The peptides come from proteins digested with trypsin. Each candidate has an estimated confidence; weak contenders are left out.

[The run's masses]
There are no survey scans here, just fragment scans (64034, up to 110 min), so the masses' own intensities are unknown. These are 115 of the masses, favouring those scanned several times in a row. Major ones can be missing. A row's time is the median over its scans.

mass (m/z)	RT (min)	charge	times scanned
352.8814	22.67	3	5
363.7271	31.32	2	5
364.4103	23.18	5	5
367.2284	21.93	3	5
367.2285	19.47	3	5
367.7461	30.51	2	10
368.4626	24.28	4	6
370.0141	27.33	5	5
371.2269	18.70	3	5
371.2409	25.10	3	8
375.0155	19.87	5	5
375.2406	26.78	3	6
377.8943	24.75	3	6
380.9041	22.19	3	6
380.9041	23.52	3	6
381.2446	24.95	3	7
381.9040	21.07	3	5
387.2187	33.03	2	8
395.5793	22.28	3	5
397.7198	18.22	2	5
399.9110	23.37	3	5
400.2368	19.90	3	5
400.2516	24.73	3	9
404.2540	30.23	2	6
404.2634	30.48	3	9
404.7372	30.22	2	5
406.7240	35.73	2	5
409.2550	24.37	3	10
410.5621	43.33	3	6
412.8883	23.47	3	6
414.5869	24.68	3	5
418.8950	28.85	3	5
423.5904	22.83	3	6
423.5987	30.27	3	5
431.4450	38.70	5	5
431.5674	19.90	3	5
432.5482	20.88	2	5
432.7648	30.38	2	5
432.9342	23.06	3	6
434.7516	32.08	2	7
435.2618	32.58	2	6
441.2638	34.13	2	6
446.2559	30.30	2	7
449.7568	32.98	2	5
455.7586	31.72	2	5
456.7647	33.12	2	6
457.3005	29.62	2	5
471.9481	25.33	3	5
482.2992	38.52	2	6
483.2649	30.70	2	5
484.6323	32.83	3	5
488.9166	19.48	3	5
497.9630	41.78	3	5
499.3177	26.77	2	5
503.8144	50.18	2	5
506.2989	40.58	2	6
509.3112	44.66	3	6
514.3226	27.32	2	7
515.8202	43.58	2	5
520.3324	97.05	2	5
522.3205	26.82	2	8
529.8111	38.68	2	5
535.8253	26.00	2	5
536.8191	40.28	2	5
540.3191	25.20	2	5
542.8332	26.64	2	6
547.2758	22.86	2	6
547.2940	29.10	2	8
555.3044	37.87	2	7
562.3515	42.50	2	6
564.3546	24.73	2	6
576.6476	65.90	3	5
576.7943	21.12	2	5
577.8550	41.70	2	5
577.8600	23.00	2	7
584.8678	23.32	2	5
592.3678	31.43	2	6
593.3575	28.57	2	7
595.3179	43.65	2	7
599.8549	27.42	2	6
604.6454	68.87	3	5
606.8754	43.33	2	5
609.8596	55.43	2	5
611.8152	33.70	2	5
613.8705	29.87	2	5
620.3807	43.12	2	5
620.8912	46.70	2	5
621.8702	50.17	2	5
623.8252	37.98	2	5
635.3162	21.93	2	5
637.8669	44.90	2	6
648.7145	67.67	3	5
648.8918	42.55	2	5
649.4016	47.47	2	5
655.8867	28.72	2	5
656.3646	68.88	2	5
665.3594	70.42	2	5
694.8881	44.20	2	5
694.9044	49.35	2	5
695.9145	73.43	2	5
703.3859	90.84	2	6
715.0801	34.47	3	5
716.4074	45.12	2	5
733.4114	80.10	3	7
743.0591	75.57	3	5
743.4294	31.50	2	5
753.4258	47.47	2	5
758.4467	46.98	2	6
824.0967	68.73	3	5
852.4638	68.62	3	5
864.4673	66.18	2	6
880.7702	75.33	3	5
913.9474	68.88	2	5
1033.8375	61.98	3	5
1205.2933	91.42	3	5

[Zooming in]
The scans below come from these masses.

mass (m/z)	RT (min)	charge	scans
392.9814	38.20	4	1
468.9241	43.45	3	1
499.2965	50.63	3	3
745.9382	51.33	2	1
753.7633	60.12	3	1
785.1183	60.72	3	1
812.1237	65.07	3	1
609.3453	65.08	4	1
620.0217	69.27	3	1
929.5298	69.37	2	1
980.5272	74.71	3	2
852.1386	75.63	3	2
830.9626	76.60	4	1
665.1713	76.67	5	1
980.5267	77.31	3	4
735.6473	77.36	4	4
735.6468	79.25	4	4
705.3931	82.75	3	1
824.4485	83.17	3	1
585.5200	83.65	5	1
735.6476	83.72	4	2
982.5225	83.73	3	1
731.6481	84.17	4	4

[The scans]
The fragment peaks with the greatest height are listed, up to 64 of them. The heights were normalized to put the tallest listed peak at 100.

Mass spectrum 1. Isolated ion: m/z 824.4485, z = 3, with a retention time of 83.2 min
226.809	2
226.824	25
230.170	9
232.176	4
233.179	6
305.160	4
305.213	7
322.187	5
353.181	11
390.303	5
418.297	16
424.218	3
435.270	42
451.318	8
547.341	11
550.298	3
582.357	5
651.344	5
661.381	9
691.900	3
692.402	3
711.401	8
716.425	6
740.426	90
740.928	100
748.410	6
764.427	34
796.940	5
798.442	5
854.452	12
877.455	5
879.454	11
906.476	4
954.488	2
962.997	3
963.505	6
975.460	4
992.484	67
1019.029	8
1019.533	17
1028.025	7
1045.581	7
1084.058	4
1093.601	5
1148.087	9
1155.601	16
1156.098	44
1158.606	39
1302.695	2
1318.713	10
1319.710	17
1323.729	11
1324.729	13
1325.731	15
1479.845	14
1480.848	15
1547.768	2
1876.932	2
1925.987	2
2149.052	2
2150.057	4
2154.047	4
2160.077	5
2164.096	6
Assigned peaks: 305.160 = y2-17, 305.213 = cleaved tag, 322.187 = y2, 390.303 = a1, 418.297 = b1, 435.270 = y3, 547.341 = b2, 550.298 = y4, 651.344 = y5, 661.381 = b3, 691.900 = y9^2, 692.402 = y9^2+i, 716.425 = int(DPAK[+304.2071]), 740.426 = y10^2, 740.928 = y10^2+i, 748.410 = b4, 764.427 = y6, 796.940 = b9^2, 854.452 = b10^2, 877.455 = b5, 879.454 = y7, 954.488 = y14-17^2, 962.997 = y14^2, 963.505 = y14^2+i, 975.460 = b6-17, 992.484 = b6, 1019.029 = b13^2, 1019.533 = b13^2+i, 1479.845 = y10, 1480.848 = y10+i
Possible identities:
- [+304.2071]-LENSEDPAK[+304.2071]DLTDIFR (0.99)

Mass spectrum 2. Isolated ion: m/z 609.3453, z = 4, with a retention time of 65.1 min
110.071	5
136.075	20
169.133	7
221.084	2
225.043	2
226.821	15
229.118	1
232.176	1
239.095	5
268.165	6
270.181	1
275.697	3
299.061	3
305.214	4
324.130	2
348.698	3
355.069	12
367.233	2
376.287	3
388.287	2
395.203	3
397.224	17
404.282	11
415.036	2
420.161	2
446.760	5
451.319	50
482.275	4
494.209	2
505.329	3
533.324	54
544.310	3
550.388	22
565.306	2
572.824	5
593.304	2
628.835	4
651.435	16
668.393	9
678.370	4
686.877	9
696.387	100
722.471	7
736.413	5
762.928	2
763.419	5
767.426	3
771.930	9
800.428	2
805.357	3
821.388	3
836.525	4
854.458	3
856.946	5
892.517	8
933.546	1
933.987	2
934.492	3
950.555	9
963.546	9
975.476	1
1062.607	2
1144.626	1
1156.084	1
Assigned peaks: 110.071 = immonium H, 136.075 = immonium Y, 229.118 = int(VE), 268.165 = int(PVA), 270.181 = int(VAV), 275.697 = y2^2, 305.214 = cleaved tag, 324.130 = int(EGH), 367.233 = int(PVAV), 376.287 = a1, 404.282 = b1, 451.319 = y1, 505.329 = a2, 533.324 = b2, 544.310 = y7^2, 550.388 = y2, 572.824 = y8^2, 628.835 = y9-17^2, 651.435 = y3, 668.393 = a3, 678.370 = b3-18, 686.877 = y10^2, 696.387 = b3, 722.471 = y4, 736.413 = y11^2, 762.928 = y12-18^2, 763.419 = y12-17^2, 771.930 = y12^2, 856.946 = b13^2, 933.987 = b15-18^2, 934.492 = b15-18^2+i, 950.555 = y6, 963.546 = b6, 1062.607 = b7, 1144.626 = y8
Possible identities:
- [+304.2071]-VEYPVAVVEGHNNATVK[+304.2071] (0.99)

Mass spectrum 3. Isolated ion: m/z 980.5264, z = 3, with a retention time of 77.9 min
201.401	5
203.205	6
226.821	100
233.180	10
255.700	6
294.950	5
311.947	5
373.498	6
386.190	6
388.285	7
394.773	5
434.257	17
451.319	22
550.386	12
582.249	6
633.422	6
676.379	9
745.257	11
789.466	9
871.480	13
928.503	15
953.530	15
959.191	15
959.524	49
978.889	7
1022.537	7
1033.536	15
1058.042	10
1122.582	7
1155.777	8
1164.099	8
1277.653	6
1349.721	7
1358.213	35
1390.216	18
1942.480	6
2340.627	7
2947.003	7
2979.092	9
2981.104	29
Assigned peaks: 434.257 = b1, 451.319 = y1, 550.386 = y2, 633.422 = y3-64, 676.379 = b3, 789.466 = b4, 871.480 = b9^2, 928.503 = b10^2, 953.530 = y6, 959.191 = prec-64^3, 959.524 = prec-64^3+i, 1022.537 = b12^2, 1033.536 = b6, 1058.042 = b13^2
Possible identities:
- [+304.2071]-EIELEDK[+304.2071]FENMGAQM[+15.9949]VK[+304.2071] (0.99)

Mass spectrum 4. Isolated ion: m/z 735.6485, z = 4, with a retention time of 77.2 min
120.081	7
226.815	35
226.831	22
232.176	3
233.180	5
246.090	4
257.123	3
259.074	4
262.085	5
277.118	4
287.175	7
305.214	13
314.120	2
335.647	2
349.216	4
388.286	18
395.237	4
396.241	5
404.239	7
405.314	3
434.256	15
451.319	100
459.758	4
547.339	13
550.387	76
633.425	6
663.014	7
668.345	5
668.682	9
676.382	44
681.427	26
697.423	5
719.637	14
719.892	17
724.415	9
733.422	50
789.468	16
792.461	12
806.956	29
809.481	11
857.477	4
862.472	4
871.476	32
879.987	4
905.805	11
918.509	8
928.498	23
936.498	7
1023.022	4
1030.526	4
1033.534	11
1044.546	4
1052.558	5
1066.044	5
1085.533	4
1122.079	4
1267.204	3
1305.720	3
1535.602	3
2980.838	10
Same neutral mass as scan 3, in a different charge state. A modification may sit on another residue here, which would move the fragments between the two sites. The peaks in common include that scan's b1, b3, b4, b6, b9^2, b10^2, y1 and y2.
Assigned peaks: 120.081 = immonium F, 257.123 = int(GAQ), 262.085 = int(NM[+15.9949]), 277.118 = int(FE), 305.214 = cleaved tag, 434.256 = b1, 451.319 = y1, 547.339 = b2, 550.387 = y2, 676.382 = b3, 681.427 = y3, 724.415 = b7-18^2, 733.422 = b7^2, 789.468 = b4, 792.461 = y4-17, 806.956 = b8^2, 809.481 = y4, 862.472 = b9-18^2, 871.476 = b9^2, 918.509 = b5, 928.498 = b10^2, 1030.526 = b12^2, 1033.534 = b6, 1066.044 = b13^2
Possible identities:
- [+304.2071]-EIELEDK[+304.2071]FENM[+15.9949]GAQMVK[+304.2071] (0.99)

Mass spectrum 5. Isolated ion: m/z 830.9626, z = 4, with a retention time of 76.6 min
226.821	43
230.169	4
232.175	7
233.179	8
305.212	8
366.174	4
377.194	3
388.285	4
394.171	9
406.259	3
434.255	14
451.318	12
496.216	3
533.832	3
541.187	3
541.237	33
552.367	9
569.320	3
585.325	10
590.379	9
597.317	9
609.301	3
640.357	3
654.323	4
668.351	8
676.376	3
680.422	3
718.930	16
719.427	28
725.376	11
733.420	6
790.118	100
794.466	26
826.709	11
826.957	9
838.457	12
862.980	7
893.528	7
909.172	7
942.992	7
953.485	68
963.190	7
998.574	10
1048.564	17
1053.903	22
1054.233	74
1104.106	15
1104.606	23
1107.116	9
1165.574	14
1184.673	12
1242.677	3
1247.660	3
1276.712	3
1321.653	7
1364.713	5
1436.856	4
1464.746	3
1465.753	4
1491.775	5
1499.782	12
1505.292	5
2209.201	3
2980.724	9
Assigned peaks: 305.212 = cleaved tag, 406.259 = a1, 434.255 = b1, 451.318 = y1, 533.832 = y6^2, 569.320 = a2, 590.379 = y7^2, 597.317 = b2, 640.357 = a3, 668.351 = b3, 718.930 = y9^2, 719.427 = y13^3, 725.376 = b4, 790.118 = y15^3, 826.709 = prec-17^4, 826.957 = y11^2, 838.457 = b5, 942.992 = b12^2, 953.485 = b6, 963.190 = y20^3, 1165.574 = b8, 1184.673 = y15^2, 1436.856 = y9
Possible identities:
- [+304.2071]-EYAGIDPDK[+304.2071]ATDQEIFQAIRK[+304.2071] (0.99)

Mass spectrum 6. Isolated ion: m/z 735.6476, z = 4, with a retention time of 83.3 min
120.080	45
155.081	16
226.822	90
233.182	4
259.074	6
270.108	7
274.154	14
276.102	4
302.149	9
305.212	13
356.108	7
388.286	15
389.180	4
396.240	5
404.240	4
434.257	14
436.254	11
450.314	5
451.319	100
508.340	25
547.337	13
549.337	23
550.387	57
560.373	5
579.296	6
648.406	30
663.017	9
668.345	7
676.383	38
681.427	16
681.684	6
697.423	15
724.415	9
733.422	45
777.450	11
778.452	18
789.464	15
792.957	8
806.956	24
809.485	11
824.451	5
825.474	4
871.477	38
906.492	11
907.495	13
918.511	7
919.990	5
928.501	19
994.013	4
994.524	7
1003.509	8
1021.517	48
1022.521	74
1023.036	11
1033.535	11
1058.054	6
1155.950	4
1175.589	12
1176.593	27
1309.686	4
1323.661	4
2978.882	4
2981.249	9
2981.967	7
Same precursor as scan 4, but 6 min later. A modification may sit on another residue here, which would move the fragments between the two sites. Shared peaks include that scan's b5, b6, b7^2, b8^2, b9^2, b10^2, y1 and y2.
Assigned peaks: 120.080 = immonium F, 276.102 = int(QM[+15.9949]), 305.212 = cleaved tag, 434.257 = b1, 451.319 = y1, 547.337 = b2, 550.387 = y2, 676.383 = b3, 697.423 = y3, 724.415 = b7-18^2, 733.422 = b7^2, 789.464 = b4, 806.956 = b8^2, 824.451 = int(EDK[+304.2071]F), 825.474 = y4, 871.477 = b9^2, 918.511 = b5, 919.990 = b10-17^2, 928.501 = b10^2, 994.013 = b11^2, 1022.521 = b12^2, 1033.535 = b6, 1058.054 = b13^2
Possible identities:
- [+304.2071]-EIELEDK[+304.2071]FENMGAQM[+15.9949]VK[+304.2071] (0.75)
- [+304.2071]-EIELEDK[+304.2071]FENM[+15.9949]GAQMVK[+304.2071] (0.25)
Same sequence; the site is what is uncertain.

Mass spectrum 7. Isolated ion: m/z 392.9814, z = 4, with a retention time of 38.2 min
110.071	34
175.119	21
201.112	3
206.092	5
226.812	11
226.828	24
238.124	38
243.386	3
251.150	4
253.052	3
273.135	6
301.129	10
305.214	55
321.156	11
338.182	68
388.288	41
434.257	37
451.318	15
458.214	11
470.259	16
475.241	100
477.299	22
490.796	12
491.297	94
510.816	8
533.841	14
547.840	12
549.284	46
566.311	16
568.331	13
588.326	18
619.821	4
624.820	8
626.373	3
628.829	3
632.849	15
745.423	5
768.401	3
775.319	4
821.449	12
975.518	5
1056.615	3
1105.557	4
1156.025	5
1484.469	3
Assigned peaks: 110.071 = immonium H, 175.119 = y1, 238.124 = y3^2, 251.150 = int(IH), 273.135 = int(HY-28), 301.129 = int(HY), 305.214 = cleaved tag, 321.156 = y2-17, 338.182 = y2, 434.257 = b1, 458.214 = y3-17, 475.241 = y3, 491.297 = b3^2, 510.816 = y5^2, 547.840 = b4^2, 549.284 = b2, 568.331 = y6^2, 588.326 = y4
Possible identities:
- [+304.2071]-EDK[+304.2071]IHYR (0.99)

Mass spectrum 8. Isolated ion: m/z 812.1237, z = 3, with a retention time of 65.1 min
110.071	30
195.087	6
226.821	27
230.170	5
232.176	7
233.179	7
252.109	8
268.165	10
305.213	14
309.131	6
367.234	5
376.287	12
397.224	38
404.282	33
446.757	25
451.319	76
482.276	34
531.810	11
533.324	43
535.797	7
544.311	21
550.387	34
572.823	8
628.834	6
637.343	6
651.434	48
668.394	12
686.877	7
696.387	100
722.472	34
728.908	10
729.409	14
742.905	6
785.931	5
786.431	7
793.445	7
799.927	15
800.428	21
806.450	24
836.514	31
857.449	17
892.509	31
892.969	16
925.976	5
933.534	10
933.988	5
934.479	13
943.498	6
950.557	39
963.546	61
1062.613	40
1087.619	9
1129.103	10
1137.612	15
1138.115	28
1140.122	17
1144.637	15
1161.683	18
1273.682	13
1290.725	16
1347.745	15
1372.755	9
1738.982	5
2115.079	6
The same neutral mass as scan 2, in a different charge state and at about the same time. The peaks in common include that scan's y2, y3, y4, y6, y7^2, y8, y8^2 and y10^2.
Assigned peaks: 110.071 = immonium H, 195.087 = int(GH), 252.109 = int(HN), 268.165 = int(PVA), 305.213 = cleaved tag, 309.131 = int(GHN), 367.234 = int(PVAV), 376.287 = a1, 404.282 = b1, 451.319 = y1, 533.324 = b2, 535.797 = y7-17^2, 544.311 = y7^2, 550.387 = y2, 572.823 = y8^2, 628.834 = y9-17^2, 637.343 = y9^2, 651.434 = y3, 668.394 = a3, 686.877 = y10^2, 696.387 = b3, 722.472 = y4, 742.905 = b11^2, 793.445 = b4, 799.927 = b12^2, 800.428 = b12^2+i, 806.450 = prec-17^3, 836.514 = y5, 892.509 = b5, 933.534 = y6-17, 933.988 = b15-18^2, 934.479 = b15-17^2, 950.557 = y6, 963.546 = b6, 1062.613 = b7, 1087.619 = y7, 1144.637 = y8, 1161.683 = b8, 1273.682 = y9, 1290.725 = b9, 1347.745 = b10, 1372.755 = y10, 1738.982 = y14
Possible identities:
- [+304.2071]-VEYPVAVVEGHNNATVK[+304.2071] (0.99)

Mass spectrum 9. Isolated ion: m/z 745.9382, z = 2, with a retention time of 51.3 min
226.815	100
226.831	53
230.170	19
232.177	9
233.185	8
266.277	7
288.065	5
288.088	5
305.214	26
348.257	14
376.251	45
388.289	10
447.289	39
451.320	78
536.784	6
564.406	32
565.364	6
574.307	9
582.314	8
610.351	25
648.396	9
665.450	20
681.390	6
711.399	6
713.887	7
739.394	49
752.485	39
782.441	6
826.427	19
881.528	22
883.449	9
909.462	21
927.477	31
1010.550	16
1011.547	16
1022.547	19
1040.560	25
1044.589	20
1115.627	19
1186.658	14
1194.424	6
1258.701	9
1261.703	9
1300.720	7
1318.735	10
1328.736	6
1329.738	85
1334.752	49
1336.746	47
Assigned peaks: 305.214 = cleaved tag, 348.257 = a1, 376.251 = b1, 447.289 = b2, 451.320 = y1, 564.406 = y2, 610.351 = b3, 665.450 = y3, 711.399 = a4, 739.394 = b4, 752.485 = y4, 826.427 = b5, 881.528 = y5, 909.462 = b6-18, 927.477 = b6, 1022.547 = b7-18, 1040.560 = b7, 1044.589 = y6, 1115.627 = y7
Possible identities:
- [+304.2071]-AAYESTIK[+304.2071] (0.99)

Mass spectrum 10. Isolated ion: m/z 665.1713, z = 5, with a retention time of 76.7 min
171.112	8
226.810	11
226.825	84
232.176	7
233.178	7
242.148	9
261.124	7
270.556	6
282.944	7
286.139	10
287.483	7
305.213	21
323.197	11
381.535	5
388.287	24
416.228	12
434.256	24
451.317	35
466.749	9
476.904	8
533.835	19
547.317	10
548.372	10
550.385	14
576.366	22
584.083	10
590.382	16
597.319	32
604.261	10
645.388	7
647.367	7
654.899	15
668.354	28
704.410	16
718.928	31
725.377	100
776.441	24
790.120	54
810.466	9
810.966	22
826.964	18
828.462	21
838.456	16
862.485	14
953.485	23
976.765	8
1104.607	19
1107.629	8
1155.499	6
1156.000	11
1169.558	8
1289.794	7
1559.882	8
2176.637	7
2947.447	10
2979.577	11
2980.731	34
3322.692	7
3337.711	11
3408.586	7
Assigned peaks: 171.112 = int(GI), 242.148 = int(AGI), 286.139 = int(GID), 305.213 = cleaved tag, 434.256 = b1, 451.317 = y1, 533.835 = y6^2, 590.382 = y7^2, 597.319 = b2, 645.388 = int(PDK[+304.2071]), 654.899 = y8^2, 668.354 = b3, 718.928 = y9^2, 725.377 = b4, 776.441 = y10^2, 790.120 = y15^3, 810.466 = a5, 826.964 = y11^2, 828.462 = y16^3, 838.456 = b5, 862.485 = y12^2, 953.485 = b6
Possible identities:
- [+304.2071]-EYAGIDPDK[+304.2071]ATDQEIFQAIRK[+304.2071] at M+1 (0.99)

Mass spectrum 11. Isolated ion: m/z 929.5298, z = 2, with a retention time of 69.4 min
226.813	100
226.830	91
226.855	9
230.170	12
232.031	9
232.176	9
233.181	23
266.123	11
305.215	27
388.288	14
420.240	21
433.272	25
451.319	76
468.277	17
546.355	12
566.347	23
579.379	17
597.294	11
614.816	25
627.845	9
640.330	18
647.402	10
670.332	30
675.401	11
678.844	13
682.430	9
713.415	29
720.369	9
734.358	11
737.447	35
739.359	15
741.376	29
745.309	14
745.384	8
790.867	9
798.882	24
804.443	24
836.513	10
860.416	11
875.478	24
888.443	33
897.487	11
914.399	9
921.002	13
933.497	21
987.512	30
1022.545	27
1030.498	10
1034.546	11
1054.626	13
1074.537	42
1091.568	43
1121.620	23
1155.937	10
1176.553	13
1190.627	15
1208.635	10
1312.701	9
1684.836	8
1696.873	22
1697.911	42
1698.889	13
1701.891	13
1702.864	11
Assigned peaks: 305.215 = cleaved tag, 433.272 = b1, 451.319 = y1, 546.355 = b2, 579.379 = y2, 647.402 = a3, 675.401 = b3, 737.447 = y4, 804.443 = b4, 836.513 = y5, 875.478 = b5, 1022.545 = b6, 1054.626 = y7, 1121.620 = b7, 1190.627 = b8-18, 1208.635 = b8, 1312.701 = y9
Possible identities:
- [+304.2071]-QLEEAFVSAQK[+304.2071] (0.99)
Probably mixed in: [+304.2071]-DGYTFVSHQQEVGTGYFDK[+304.2071] (3+, m/z 929.47): 566.347 = y2, 713.415 = y3, 741.376 = b4, 888.443 = b5, 933.497 = y5, 987.512 = b6, 1034.546 = y6, 1074.537 = b7, 1091.568 = y7

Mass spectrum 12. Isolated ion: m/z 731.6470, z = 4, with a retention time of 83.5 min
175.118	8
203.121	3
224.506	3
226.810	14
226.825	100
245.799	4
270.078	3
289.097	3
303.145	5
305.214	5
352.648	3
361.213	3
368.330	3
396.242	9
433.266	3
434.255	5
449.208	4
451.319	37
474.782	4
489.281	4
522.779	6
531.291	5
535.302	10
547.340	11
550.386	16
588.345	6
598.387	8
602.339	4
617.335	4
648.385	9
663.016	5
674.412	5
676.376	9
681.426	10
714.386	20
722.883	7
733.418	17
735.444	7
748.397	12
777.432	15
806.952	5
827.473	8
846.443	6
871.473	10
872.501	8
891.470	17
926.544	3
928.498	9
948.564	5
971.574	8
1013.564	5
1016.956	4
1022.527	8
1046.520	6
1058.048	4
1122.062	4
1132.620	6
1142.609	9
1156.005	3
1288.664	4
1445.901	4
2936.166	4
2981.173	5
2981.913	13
Relative to scan 3, the neutral mass is about 16.00 Da lighter. The peaks in common include that scan's b1, b3, b9^2, b10^2, b12^2, b13^2, y1 and y2.
Assigned peaks: 305.214 = cleaved tag, 434.255 = b1, 451.319 = y1, 547.340 = b2, 550.386 = y2, 648.385 = a3, 676.376 = b3, 681.426 = y3, 733.418 = b7^2, 806.952 = b8^2, 871.473 = b9^2, 928.498 = b10^2, 1022.527 = b12^2, 1058.048 = b13^2, 1122.062 = b14^2
Possible identities:
- [+304.2071]-EIELEDK[+304.2071]FENMGAQMVK[+304.2071] (0.99)

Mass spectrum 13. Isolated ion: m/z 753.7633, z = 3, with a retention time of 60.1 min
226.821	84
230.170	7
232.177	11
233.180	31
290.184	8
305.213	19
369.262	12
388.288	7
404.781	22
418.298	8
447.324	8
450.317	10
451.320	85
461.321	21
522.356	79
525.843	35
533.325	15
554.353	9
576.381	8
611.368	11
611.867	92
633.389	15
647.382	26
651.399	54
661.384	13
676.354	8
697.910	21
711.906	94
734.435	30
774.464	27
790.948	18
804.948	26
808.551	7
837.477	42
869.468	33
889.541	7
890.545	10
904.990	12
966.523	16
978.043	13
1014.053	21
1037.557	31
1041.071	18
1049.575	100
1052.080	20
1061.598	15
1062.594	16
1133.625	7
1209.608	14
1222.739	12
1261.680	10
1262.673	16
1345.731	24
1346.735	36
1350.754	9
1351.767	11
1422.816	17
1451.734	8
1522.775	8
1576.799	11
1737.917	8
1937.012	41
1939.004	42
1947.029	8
Assigned peaks: 305.213 = cleaved tag, 369.262 = b1^2, 404.781 = b2^2, 451.320 = y1, 461.321 = b3^2, 522.356 = y2, 525.843 = b4^2, 554.353 = b5^2, 611.867 = b6^2, 633.389 = y3-18, 647.382 = b7^2, 651.399 = y3, 711.906 = b8^2, 804.948 = b9^2, 808.551 = b2, 837.477 = y4, 869.468 = b10^2, 904.990 = b11^2, 966.523 = y5, 1037.557 = y6, 1209.608 = y8, 1222.739 = b6, 1422.816 = b8, 1451.734 = y10, 1522.775 = y11, 1737.917 = b10
Possible identities:
- [+304.2071]-K[+304.2071]ALEGDAEWEAK[+304.2071] (0.99)

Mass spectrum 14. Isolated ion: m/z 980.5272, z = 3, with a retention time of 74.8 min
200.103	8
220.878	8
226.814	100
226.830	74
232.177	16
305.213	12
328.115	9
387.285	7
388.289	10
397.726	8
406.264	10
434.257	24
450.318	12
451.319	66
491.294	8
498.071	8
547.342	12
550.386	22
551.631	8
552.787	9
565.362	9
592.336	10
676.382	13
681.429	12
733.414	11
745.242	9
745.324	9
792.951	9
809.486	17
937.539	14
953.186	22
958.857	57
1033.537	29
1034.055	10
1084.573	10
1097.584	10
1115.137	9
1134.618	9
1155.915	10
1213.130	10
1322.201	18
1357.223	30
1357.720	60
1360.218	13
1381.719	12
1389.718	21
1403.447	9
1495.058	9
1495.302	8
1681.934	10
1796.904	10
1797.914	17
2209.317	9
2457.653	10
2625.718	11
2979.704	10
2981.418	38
The same precursor as scan 3, but 3 min earlier. A modification may sit on another residue here, which would move the fragments between the two sites. The peaks in common include scan 3's b1, b3, b6, y1 and y2.
Assigned peaks: 305.213 = cleaved tag, 406.264 = a1, 434.257 = b1, 451.319 = y1, 547.342 = b2, 550.386 = y2, 676.382 = b3, 681.429 = y3, 733.414 = b7^2, 809.486 = y4, 937.539 = y6, 1033.537 = b6, 1084.573 = y7, 1134.618 = y8-64
Possible identities:
- [+304.2071]-EIELEDK[+304.2071]FENM[+15.9949]GAQMVK[+304.2071] (0.99)

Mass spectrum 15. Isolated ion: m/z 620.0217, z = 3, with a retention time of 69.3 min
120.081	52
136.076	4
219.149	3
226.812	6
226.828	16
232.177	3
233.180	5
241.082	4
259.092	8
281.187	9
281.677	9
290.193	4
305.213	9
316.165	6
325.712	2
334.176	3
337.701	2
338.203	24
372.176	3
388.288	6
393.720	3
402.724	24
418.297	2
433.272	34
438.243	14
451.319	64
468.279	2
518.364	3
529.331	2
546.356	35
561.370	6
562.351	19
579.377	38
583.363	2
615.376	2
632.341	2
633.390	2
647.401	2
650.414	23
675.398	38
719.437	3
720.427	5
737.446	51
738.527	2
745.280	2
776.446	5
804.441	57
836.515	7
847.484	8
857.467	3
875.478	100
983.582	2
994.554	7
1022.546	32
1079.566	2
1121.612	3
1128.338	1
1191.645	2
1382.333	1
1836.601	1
Same neutral mass as scan 11, at another charge and at about the same time. Recurring here: scan 11's b4, b5, b6, b7, y1, y2, y4 and y5.
Assigned peaks: 120.081 = immonium F, 241.082 = int(EE-18), 259.092 = int(EE), 281.677 = y2-17^2, 290.193 = y2^2, 305.213 = cleaved tag, 316.165 = int(FVS-18), 325.712 = y3^2, 334.176 = int(FVS), 372.176 = int(LEE), 433.272 = b1, 438.243 = y9^3, 451.319 = y1, 518.364 = a2, 529.331 = b2-17, 546.356 = b2, 561.370 = y2-18, 562.351 = y2-17, 579.377 = y2, 633.390 = y3-17, 647.401 = a3, 650.414 = y3, 675.398 = b3, 719.437 = y4-18, 737.446 = y4, 776.446 = a4, 804.441 = b4, 836.515 = y5, 847.484 = a5, 857.467 = b5-18, 875.478 = b5, 983.582 = y6, 994.554 = a6, 1022.546 = b6, 1121.612 = b7
Possible identities:
- [+304.2071]-QLEEAFVSAQK[+304.2071] (0.99)

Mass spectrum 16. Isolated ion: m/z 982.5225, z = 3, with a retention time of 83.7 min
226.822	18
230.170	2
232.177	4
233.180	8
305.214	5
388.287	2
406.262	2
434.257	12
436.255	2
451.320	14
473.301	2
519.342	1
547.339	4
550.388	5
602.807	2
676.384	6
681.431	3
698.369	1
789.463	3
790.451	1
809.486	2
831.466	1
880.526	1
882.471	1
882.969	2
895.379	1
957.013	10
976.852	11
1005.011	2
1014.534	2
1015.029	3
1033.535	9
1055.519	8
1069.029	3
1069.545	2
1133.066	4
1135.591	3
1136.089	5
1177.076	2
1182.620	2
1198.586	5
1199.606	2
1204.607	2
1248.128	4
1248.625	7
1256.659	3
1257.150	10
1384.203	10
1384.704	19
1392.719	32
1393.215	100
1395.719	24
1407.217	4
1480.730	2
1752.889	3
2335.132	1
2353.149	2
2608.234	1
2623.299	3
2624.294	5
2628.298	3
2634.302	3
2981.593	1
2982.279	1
Compared with scan 12, the neutral mass is about 21.99 Da heavier. The peaks in common include that scan's b1, b2, b3, y1, y2 and y3. Moved by the same mass, divided by the ion's charge: scan 12's b9^2 to 882.471, b13^2 to 1069.029, b14^2 to 1133.066.
Assigned peaks: 305.214 = cleaved tag, 406.262 = a1, 434.257 = b1, 451.320 = y1, 519.342 = a2, 547.339 = b2, 550.388 = y2, 676.384 = b3, 681.431 = y3, 789.463 = b4, 809.486 = y4, 880.526 = y5, 882.471 = b9^2, 882.969 = b9^2+i, 957.013 = y11^2, 976.852 = prec-17^3, 1005.011 = b11^2, 1014.534 = y12^2, 1015.029 = y12^2+i, 1033.535 = b6, 1069.029 = b13^2, 1133.066 = b14^2, 1135.591 = y14^2, 1136.089 = y14^2+i, 1182.620 = y8, 1198.586 = b15^2, 1248.128 = b16^2, 1248.625 = b16^2+i, 1256.659 = y16^2, 1480.730 = y10
Possible identities:
- [+304.2071]-EIELEDK[+304.2071]FENMGAQMVK[+304.2071] with a sodium ion in place of a proton (+21.982 Da) (unlocalised) (0.90)

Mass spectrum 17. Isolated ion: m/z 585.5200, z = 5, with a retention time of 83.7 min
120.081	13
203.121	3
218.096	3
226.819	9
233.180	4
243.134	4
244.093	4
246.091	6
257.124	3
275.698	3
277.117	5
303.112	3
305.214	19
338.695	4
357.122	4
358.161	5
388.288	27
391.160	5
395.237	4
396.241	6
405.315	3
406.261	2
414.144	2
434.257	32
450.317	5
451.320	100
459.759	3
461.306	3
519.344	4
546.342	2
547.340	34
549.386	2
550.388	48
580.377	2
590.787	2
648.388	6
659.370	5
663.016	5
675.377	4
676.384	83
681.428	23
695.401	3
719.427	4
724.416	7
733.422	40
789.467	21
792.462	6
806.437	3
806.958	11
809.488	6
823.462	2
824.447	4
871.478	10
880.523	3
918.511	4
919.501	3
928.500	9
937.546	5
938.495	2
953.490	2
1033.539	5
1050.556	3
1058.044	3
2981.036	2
Same neutral mass as scan 12, in a different charge state and at about the same time. Recurring here: that scan's b7^2, b8^2, b9^2, b10^2, b13^2, y1, y2 and y3.
Assigned peaks: 120.081 = immonium F, 218.096 = int(NM-28), 243.134 = int(IE), 244.093 = int(EN), 246.091 = int(NM), 257.124 = int(GAQ), 275.698 = y2^2, 277.117 = int(FE), 303.112 = int(NMG), 305.214 = cleaved tag, 358.161 = int(LED), 391.160 = int(FEN), 406.261 = a1, 434.257 = b1, 451.320 = y1, 519.344 = a2, 547.340 = b2, 550.388 = y2, 580.377 = int(K[+304.2071]F), 648.388 = a3, 676.384 = b3, 681.428 = y3, 695.401 = int(DK[+304.2071]F), 724.416 = b7-18^2, 733.422 = b7^2, 789.467 = b4, 792.462 = y4-17, 806.958 = b8^2, 809.488 = y4, 823.462 = int(K[+304.2071]FEN), 824.447 = int(EDK[+304.2071]F), 871.478 = b9^2, 880.523 = y5, 918.511 = b5, 919.501 = b10-18^2, 928.500 = b10^2, 937.546 = y6, 1033.539 = b6, 1058.044 = b13^2
Possible identities:
- [+304.2071]-EIELEDK[+304.2071]FENMGAQMVK[+304.2071] (0.99)

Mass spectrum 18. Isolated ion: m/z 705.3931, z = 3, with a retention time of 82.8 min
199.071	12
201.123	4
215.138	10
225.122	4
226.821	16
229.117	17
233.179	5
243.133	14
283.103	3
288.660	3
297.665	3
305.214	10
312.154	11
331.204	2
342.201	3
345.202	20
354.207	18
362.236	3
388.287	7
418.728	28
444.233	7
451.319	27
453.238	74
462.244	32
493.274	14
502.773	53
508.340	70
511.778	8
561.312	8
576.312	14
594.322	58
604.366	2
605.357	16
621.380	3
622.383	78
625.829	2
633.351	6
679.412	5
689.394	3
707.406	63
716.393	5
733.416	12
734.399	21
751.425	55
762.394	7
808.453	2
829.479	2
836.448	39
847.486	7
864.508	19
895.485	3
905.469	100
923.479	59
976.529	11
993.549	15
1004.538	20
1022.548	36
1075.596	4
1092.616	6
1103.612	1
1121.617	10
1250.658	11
Assigned peaks: 201.123 = int(VE-28), 215.138 = int(TL), 225.122 = int(LE-18), 229.117 = int(VE), 243.133 = int(LE), 305.214 = cleaved tag, 342.201 = int(VEL), 362.236 = b1, 451.319 = y1, 493.274 = b2, 508.340 = y2, 576.312 = b3-18, 594.322 = b3, 605.357 = y3-17, 622.383 = y3, 679.412 = a4, 689.394 = b4-18, 707.406 = b4, 733.416 = y4-18, 734.399 = y4-17, 751.425 = y4, 808.453 = a5, 836.448 = b5, 847.486 = y5-17, 864.508 = y5, 895.485 = a6, 905.469 = b6-18, 923.479 = b6, 976.529 = y6-17, 993.549 = y6, 1004.538 = b7-18, 1022.548 = b7, 1075.596 = y7-17, 1092.616 = y7, 1103.612 = b8-18, 1121.617 = b8, 1250.658 = b9
Possible identities:
- [+304.2071]-GMTLESVVELENGK[+304.2071] (0.99)

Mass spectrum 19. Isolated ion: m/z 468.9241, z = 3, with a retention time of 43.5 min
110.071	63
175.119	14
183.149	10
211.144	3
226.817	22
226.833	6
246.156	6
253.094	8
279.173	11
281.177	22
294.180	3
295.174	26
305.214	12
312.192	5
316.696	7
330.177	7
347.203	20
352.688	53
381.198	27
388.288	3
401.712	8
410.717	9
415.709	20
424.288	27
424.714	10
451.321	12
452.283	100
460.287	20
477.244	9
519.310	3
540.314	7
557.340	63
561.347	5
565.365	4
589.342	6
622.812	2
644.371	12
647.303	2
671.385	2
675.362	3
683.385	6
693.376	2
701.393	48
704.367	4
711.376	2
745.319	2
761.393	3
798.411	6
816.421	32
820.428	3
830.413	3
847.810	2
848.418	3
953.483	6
Assigned peaks: 110.071 = immonium H, 175.119 = y1, 183.149 = int(PI-28), 211.144 = int(PI), 246.156 = y2, 253.094 = int(HD), 279.173 = y5^2, 294.180 = int(PIT-18), 295.174 = b2^2, 305.214 = cleaved tag, 312.192 = int(PIT), 330.177 = y3-17, 347.203 = y3, 352.688 = b3^2, 381.198 = b4^2, 415.709 = b5-18^2, 424.288 = a1, 424.714 = b5^2, 452.283 = b1, 460.287 = y4, 477.244 = y9^2, 540.314 = y5-17, 557.340 = y5, 561.347 = a2, 589.342 = b2, 644.371 = y6, 683.385 = y7-18, 701.393 = y7, 704.367 = b3, 761.393 = b4, 798.411 = y8-18, 816.421 = y8, 820.428 = a5, 830.413 = b5-18, 848.418 = b5, 953.483 = y9
Possible identities:
- [+304.2071]-FHDGSPITAR (0.99)

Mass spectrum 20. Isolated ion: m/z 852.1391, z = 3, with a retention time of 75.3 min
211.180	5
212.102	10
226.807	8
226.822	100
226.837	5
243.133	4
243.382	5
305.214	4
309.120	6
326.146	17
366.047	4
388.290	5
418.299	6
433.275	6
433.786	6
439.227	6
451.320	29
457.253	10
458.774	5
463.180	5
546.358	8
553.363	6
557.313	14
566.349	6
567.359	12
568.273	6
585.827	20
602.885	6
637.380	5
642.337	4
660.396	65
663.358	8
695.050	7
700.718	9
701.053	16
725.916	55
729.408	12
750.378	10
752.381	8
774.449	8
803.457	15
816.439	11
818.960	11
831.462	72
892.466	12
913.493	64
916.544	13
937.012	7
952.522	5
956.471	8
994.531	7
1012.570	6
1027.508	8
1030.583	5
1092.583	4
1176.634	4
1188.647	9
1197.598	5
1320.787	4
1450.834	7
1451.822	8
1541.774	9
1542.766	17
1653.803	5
Assigned peaks: 305.214 = cleaved tag, 433.275 = b1, 451.320 = y1, 546.358 = b2, 803.457 = b4, 892.466 = y6-64, 916.544 = b5, 956.471 = y6, 1012.570 = b6-18, 1027.508 = y7, 1030.583 = b6, 1188.647 = b8
Possible identities:
- [+304.2071]-QIQEINTGILIAN[+0.9840]GADM[+15.9949]K[+304.2071] (0.55)
- other (0.45)

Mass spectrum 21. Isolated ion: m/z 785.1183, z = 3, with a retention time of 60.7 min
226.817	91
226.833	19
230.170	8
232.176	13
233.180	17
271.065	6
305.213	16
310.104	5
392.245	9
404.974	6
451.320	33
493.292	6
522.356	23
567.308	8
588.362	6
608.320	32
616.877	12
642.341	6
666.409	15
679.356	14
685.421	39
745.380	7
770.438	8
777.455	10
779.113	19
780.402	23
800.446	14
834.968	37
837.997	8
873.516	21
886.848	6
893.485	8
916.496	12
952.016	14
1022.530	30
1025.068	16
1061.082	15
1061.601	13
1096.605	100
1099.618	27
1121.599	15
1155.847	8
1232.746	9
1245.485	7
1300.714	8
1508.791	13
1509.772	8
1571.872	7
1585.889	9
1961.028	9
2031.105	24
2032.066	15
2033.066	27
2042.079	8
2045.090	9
Assigned peaks: 305.213 = cleaved tag, 392.245 = b1, 451.320 = y1, 493.292 = b2, 522.356 = y2, 608.320 = b3, 616.877 = y5^2, 666.409 = y6^2, 679.356 = b4, 685.421 = y3, 777.455 = b9^2, 779.113 = prec-18^3, 780.402 = b5, 800.446 = y4, 834.968 = b10^2, 837.997 = y9^2, 873.516 = y10^2, 893.485 = b6, 916.496 = b11^2, 952.016 = b12^2, 1022.530 = b7, 1121.599 = b8, 1232.746 = y5
Possible identities:
- [+304.2071]-STDATLEVK[+304.2071]DYAK[+304.2071] (0.65)
- [+304.2071]-STDATIEVK[+304.2071]DYAK[+304.2071] (0.35)
Leucine and isoleucine cannot be told apart here.

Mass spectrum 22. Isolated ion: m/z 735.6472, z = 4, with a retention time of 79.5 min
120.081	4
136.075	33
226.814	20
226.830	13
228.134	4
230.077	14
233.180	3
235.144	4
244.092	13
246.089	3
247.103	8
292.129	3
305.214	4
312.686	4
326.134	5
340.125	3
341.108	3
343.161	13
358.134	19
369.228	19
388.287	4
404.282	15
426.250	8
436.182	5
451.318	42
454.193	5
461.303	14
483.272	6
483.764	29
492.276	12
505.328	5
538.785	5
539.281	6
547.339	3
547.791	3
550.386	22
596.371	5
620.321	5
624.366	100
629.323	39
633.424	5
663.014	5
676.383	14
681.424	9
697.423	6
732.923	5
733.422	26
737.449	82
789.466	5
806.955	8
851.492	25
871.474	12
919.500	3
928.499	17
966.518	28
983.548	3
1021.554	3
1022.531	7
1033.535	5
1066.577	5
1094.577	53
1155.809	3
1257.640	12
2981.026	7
Same neutral mass as scan 14, at another charge, but 5 min later. A modification may sit on another residue here, which would move the fragments between the two sites. Recurring here: that scan's b2, b3, b6, b7^2, y1 and y2.
Assigned peaks: 120.081 = immonium F, 305.214 = cleaved tag, 451.318 = y1, 547.339 = b2, 550.386 = y2, 633.424 = y3-64, 676.383 = b3, 697.423 = y3, 733.422 = b7^2, 789.466 = b4, 806.955 = b8^2, 871.474 = b9^2, 919.500 = b10-18^2, 928.499 = b10^2, 1022.531 = b12^2, 1033.535 = b6
Possible identities:
- [+304.2071]-EIELEDK[+304.2071]FENMGAQM[+15.9949]VK[+304.2071] (0.95)
- [+304.2071]-EIELEDK[+304.2071]FENM[+15.9949]GAQMVK[+304.2071] (0.05)
Same sequence; the site is what is uncertain.

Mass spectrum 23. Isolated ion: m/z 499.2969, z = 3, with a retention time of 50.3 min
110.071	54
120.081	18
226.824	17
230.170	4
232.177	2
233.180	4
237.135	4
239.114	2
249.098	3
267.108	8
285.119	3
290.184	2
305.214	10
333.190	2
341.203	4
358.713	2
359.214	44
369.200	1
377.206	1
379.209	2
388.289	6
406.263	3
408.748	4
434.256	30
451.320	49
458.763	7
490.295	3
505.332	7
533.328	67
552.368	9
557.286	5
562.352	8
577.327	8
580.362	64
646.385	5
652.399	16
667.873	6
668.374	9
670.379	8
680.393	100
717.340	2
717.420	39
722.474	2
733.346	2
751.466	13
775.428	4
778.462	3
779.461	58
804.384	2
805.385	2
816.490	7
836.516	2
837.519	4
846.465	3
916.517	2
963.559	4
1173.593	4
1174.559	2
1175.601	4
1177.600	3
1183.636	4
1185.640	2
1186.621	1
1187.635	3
Assigned peaks: 110.071 = immonium H, 120.081 = immonium F, 237.135 = int(VH), 239.114 = int(HE-28), 249.098 = int(HE-18), 267.108 = int(HE), 305.214 = cleaved tag, 359.214 = y3^2, 406.263 = a1, 408.748 = y4^2, 434.256 = b1, 451.320 = y1, 458.763 = b5^2, 505.332 = a2, 533.328 = b2, 562.352 = y2-18, 580.362 = y2, 652.399 = a3, 680.393 = b3, 717.420 = y3, 751.466 = a4, 779.461 = b4, 816.490 = y4, 916.517 = b5, 963.559 = y5
Possible identities:
- [+304.2071]-EVFVHEK[+304.2071] (0.99)

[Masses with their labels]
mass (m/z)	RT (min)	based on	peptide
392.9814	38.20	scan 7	[+304.2071]-EDK[+304.2071]IHYR
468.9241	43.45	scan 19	[+304.2071]-FHDGSPITAR
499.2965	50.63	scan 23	[+304.2071]-EVFVHEK[+304.2071]
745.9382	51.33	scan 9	[+304.2071]-AAYESTIK[+304.2071]
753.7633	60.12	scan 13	[+304.2071]-K[+304.2071]ALEGDAEWEAK[+304.2071]
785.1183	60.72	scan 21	[+304.2071]-STDATLEVK[+304.2071]DYAK[+304.2071] (I or L uncertain)
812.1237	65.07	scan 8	[+304.2071]-VEYPVAVVEGHNNATVK[+304.2071]
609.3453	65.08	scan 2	[+304.2071]-VEYPVAVVEGHNNATVK[+304.2071]
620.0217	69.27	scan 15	[+304.2071]-QLEEAFVSAQK[+304.2071]
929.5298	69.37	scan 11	[+304.2071]-QLEEAFVSAQK[+304.2071]
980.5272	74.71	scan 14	[+304.2071]-EIELEDK[+304.2071]FENM[+15.9949]GAQMVK[+304.2071]
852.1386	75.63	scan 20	[+304.2071]-QIQEINTGILIAN[+0.9840]GADM[+15.9949]K[+304.2071] (uncertain)
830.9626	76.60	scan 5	[+304.2071]-EYAGIDPDK[+304.2071]ATDQEIFQAIRK[+304.2071]
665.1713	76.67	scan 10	[+304.2071]-EYAGIDPDK[+304.2071]ATDQEIFQAIRK[+304.2071] at M+1
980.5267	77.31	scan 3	[+304.2071]-EIELEDK[+304.2071]FENMGAQM[+15.9949]VK[+304.2071]
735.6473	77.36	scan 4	[+304.2071]-EIELEDK[+304.2071]FENM[+15.9949]GAQMVK[+304.2071]
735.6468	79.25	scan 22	[+304.2071]-EIELEDK[+304.2071]FENMGAQM[+15.9949]VK[+304.2071] (site uncertain)
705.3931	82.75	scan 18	[+304.2071]-GMTLESVVELENGK[+304.2071]
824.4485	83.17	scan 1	[+304.2071]-LENSEDPAK[+304.2071]DLTDIFR
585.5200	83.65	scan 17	[+304.2071]-EIELEDK[+304.2071]FENMGAQMVK[+304.2071]
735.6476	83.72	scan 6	[+304.2071]-EIELEDK[+304.2071]FENMGAQM[+15.9949]VK[+304.2071] (site uncertain)
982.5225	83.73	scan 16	[+304.2071]-EIELEDK[+304.2071]FENMGAQMVK[+304.2071] with a sodium ion in place of a proton (+21.982 Da); the site is not settled
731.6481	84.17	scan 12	[+304.2071]-EIELEDK[+304.2071]FENMGAQMVK[+304.2071]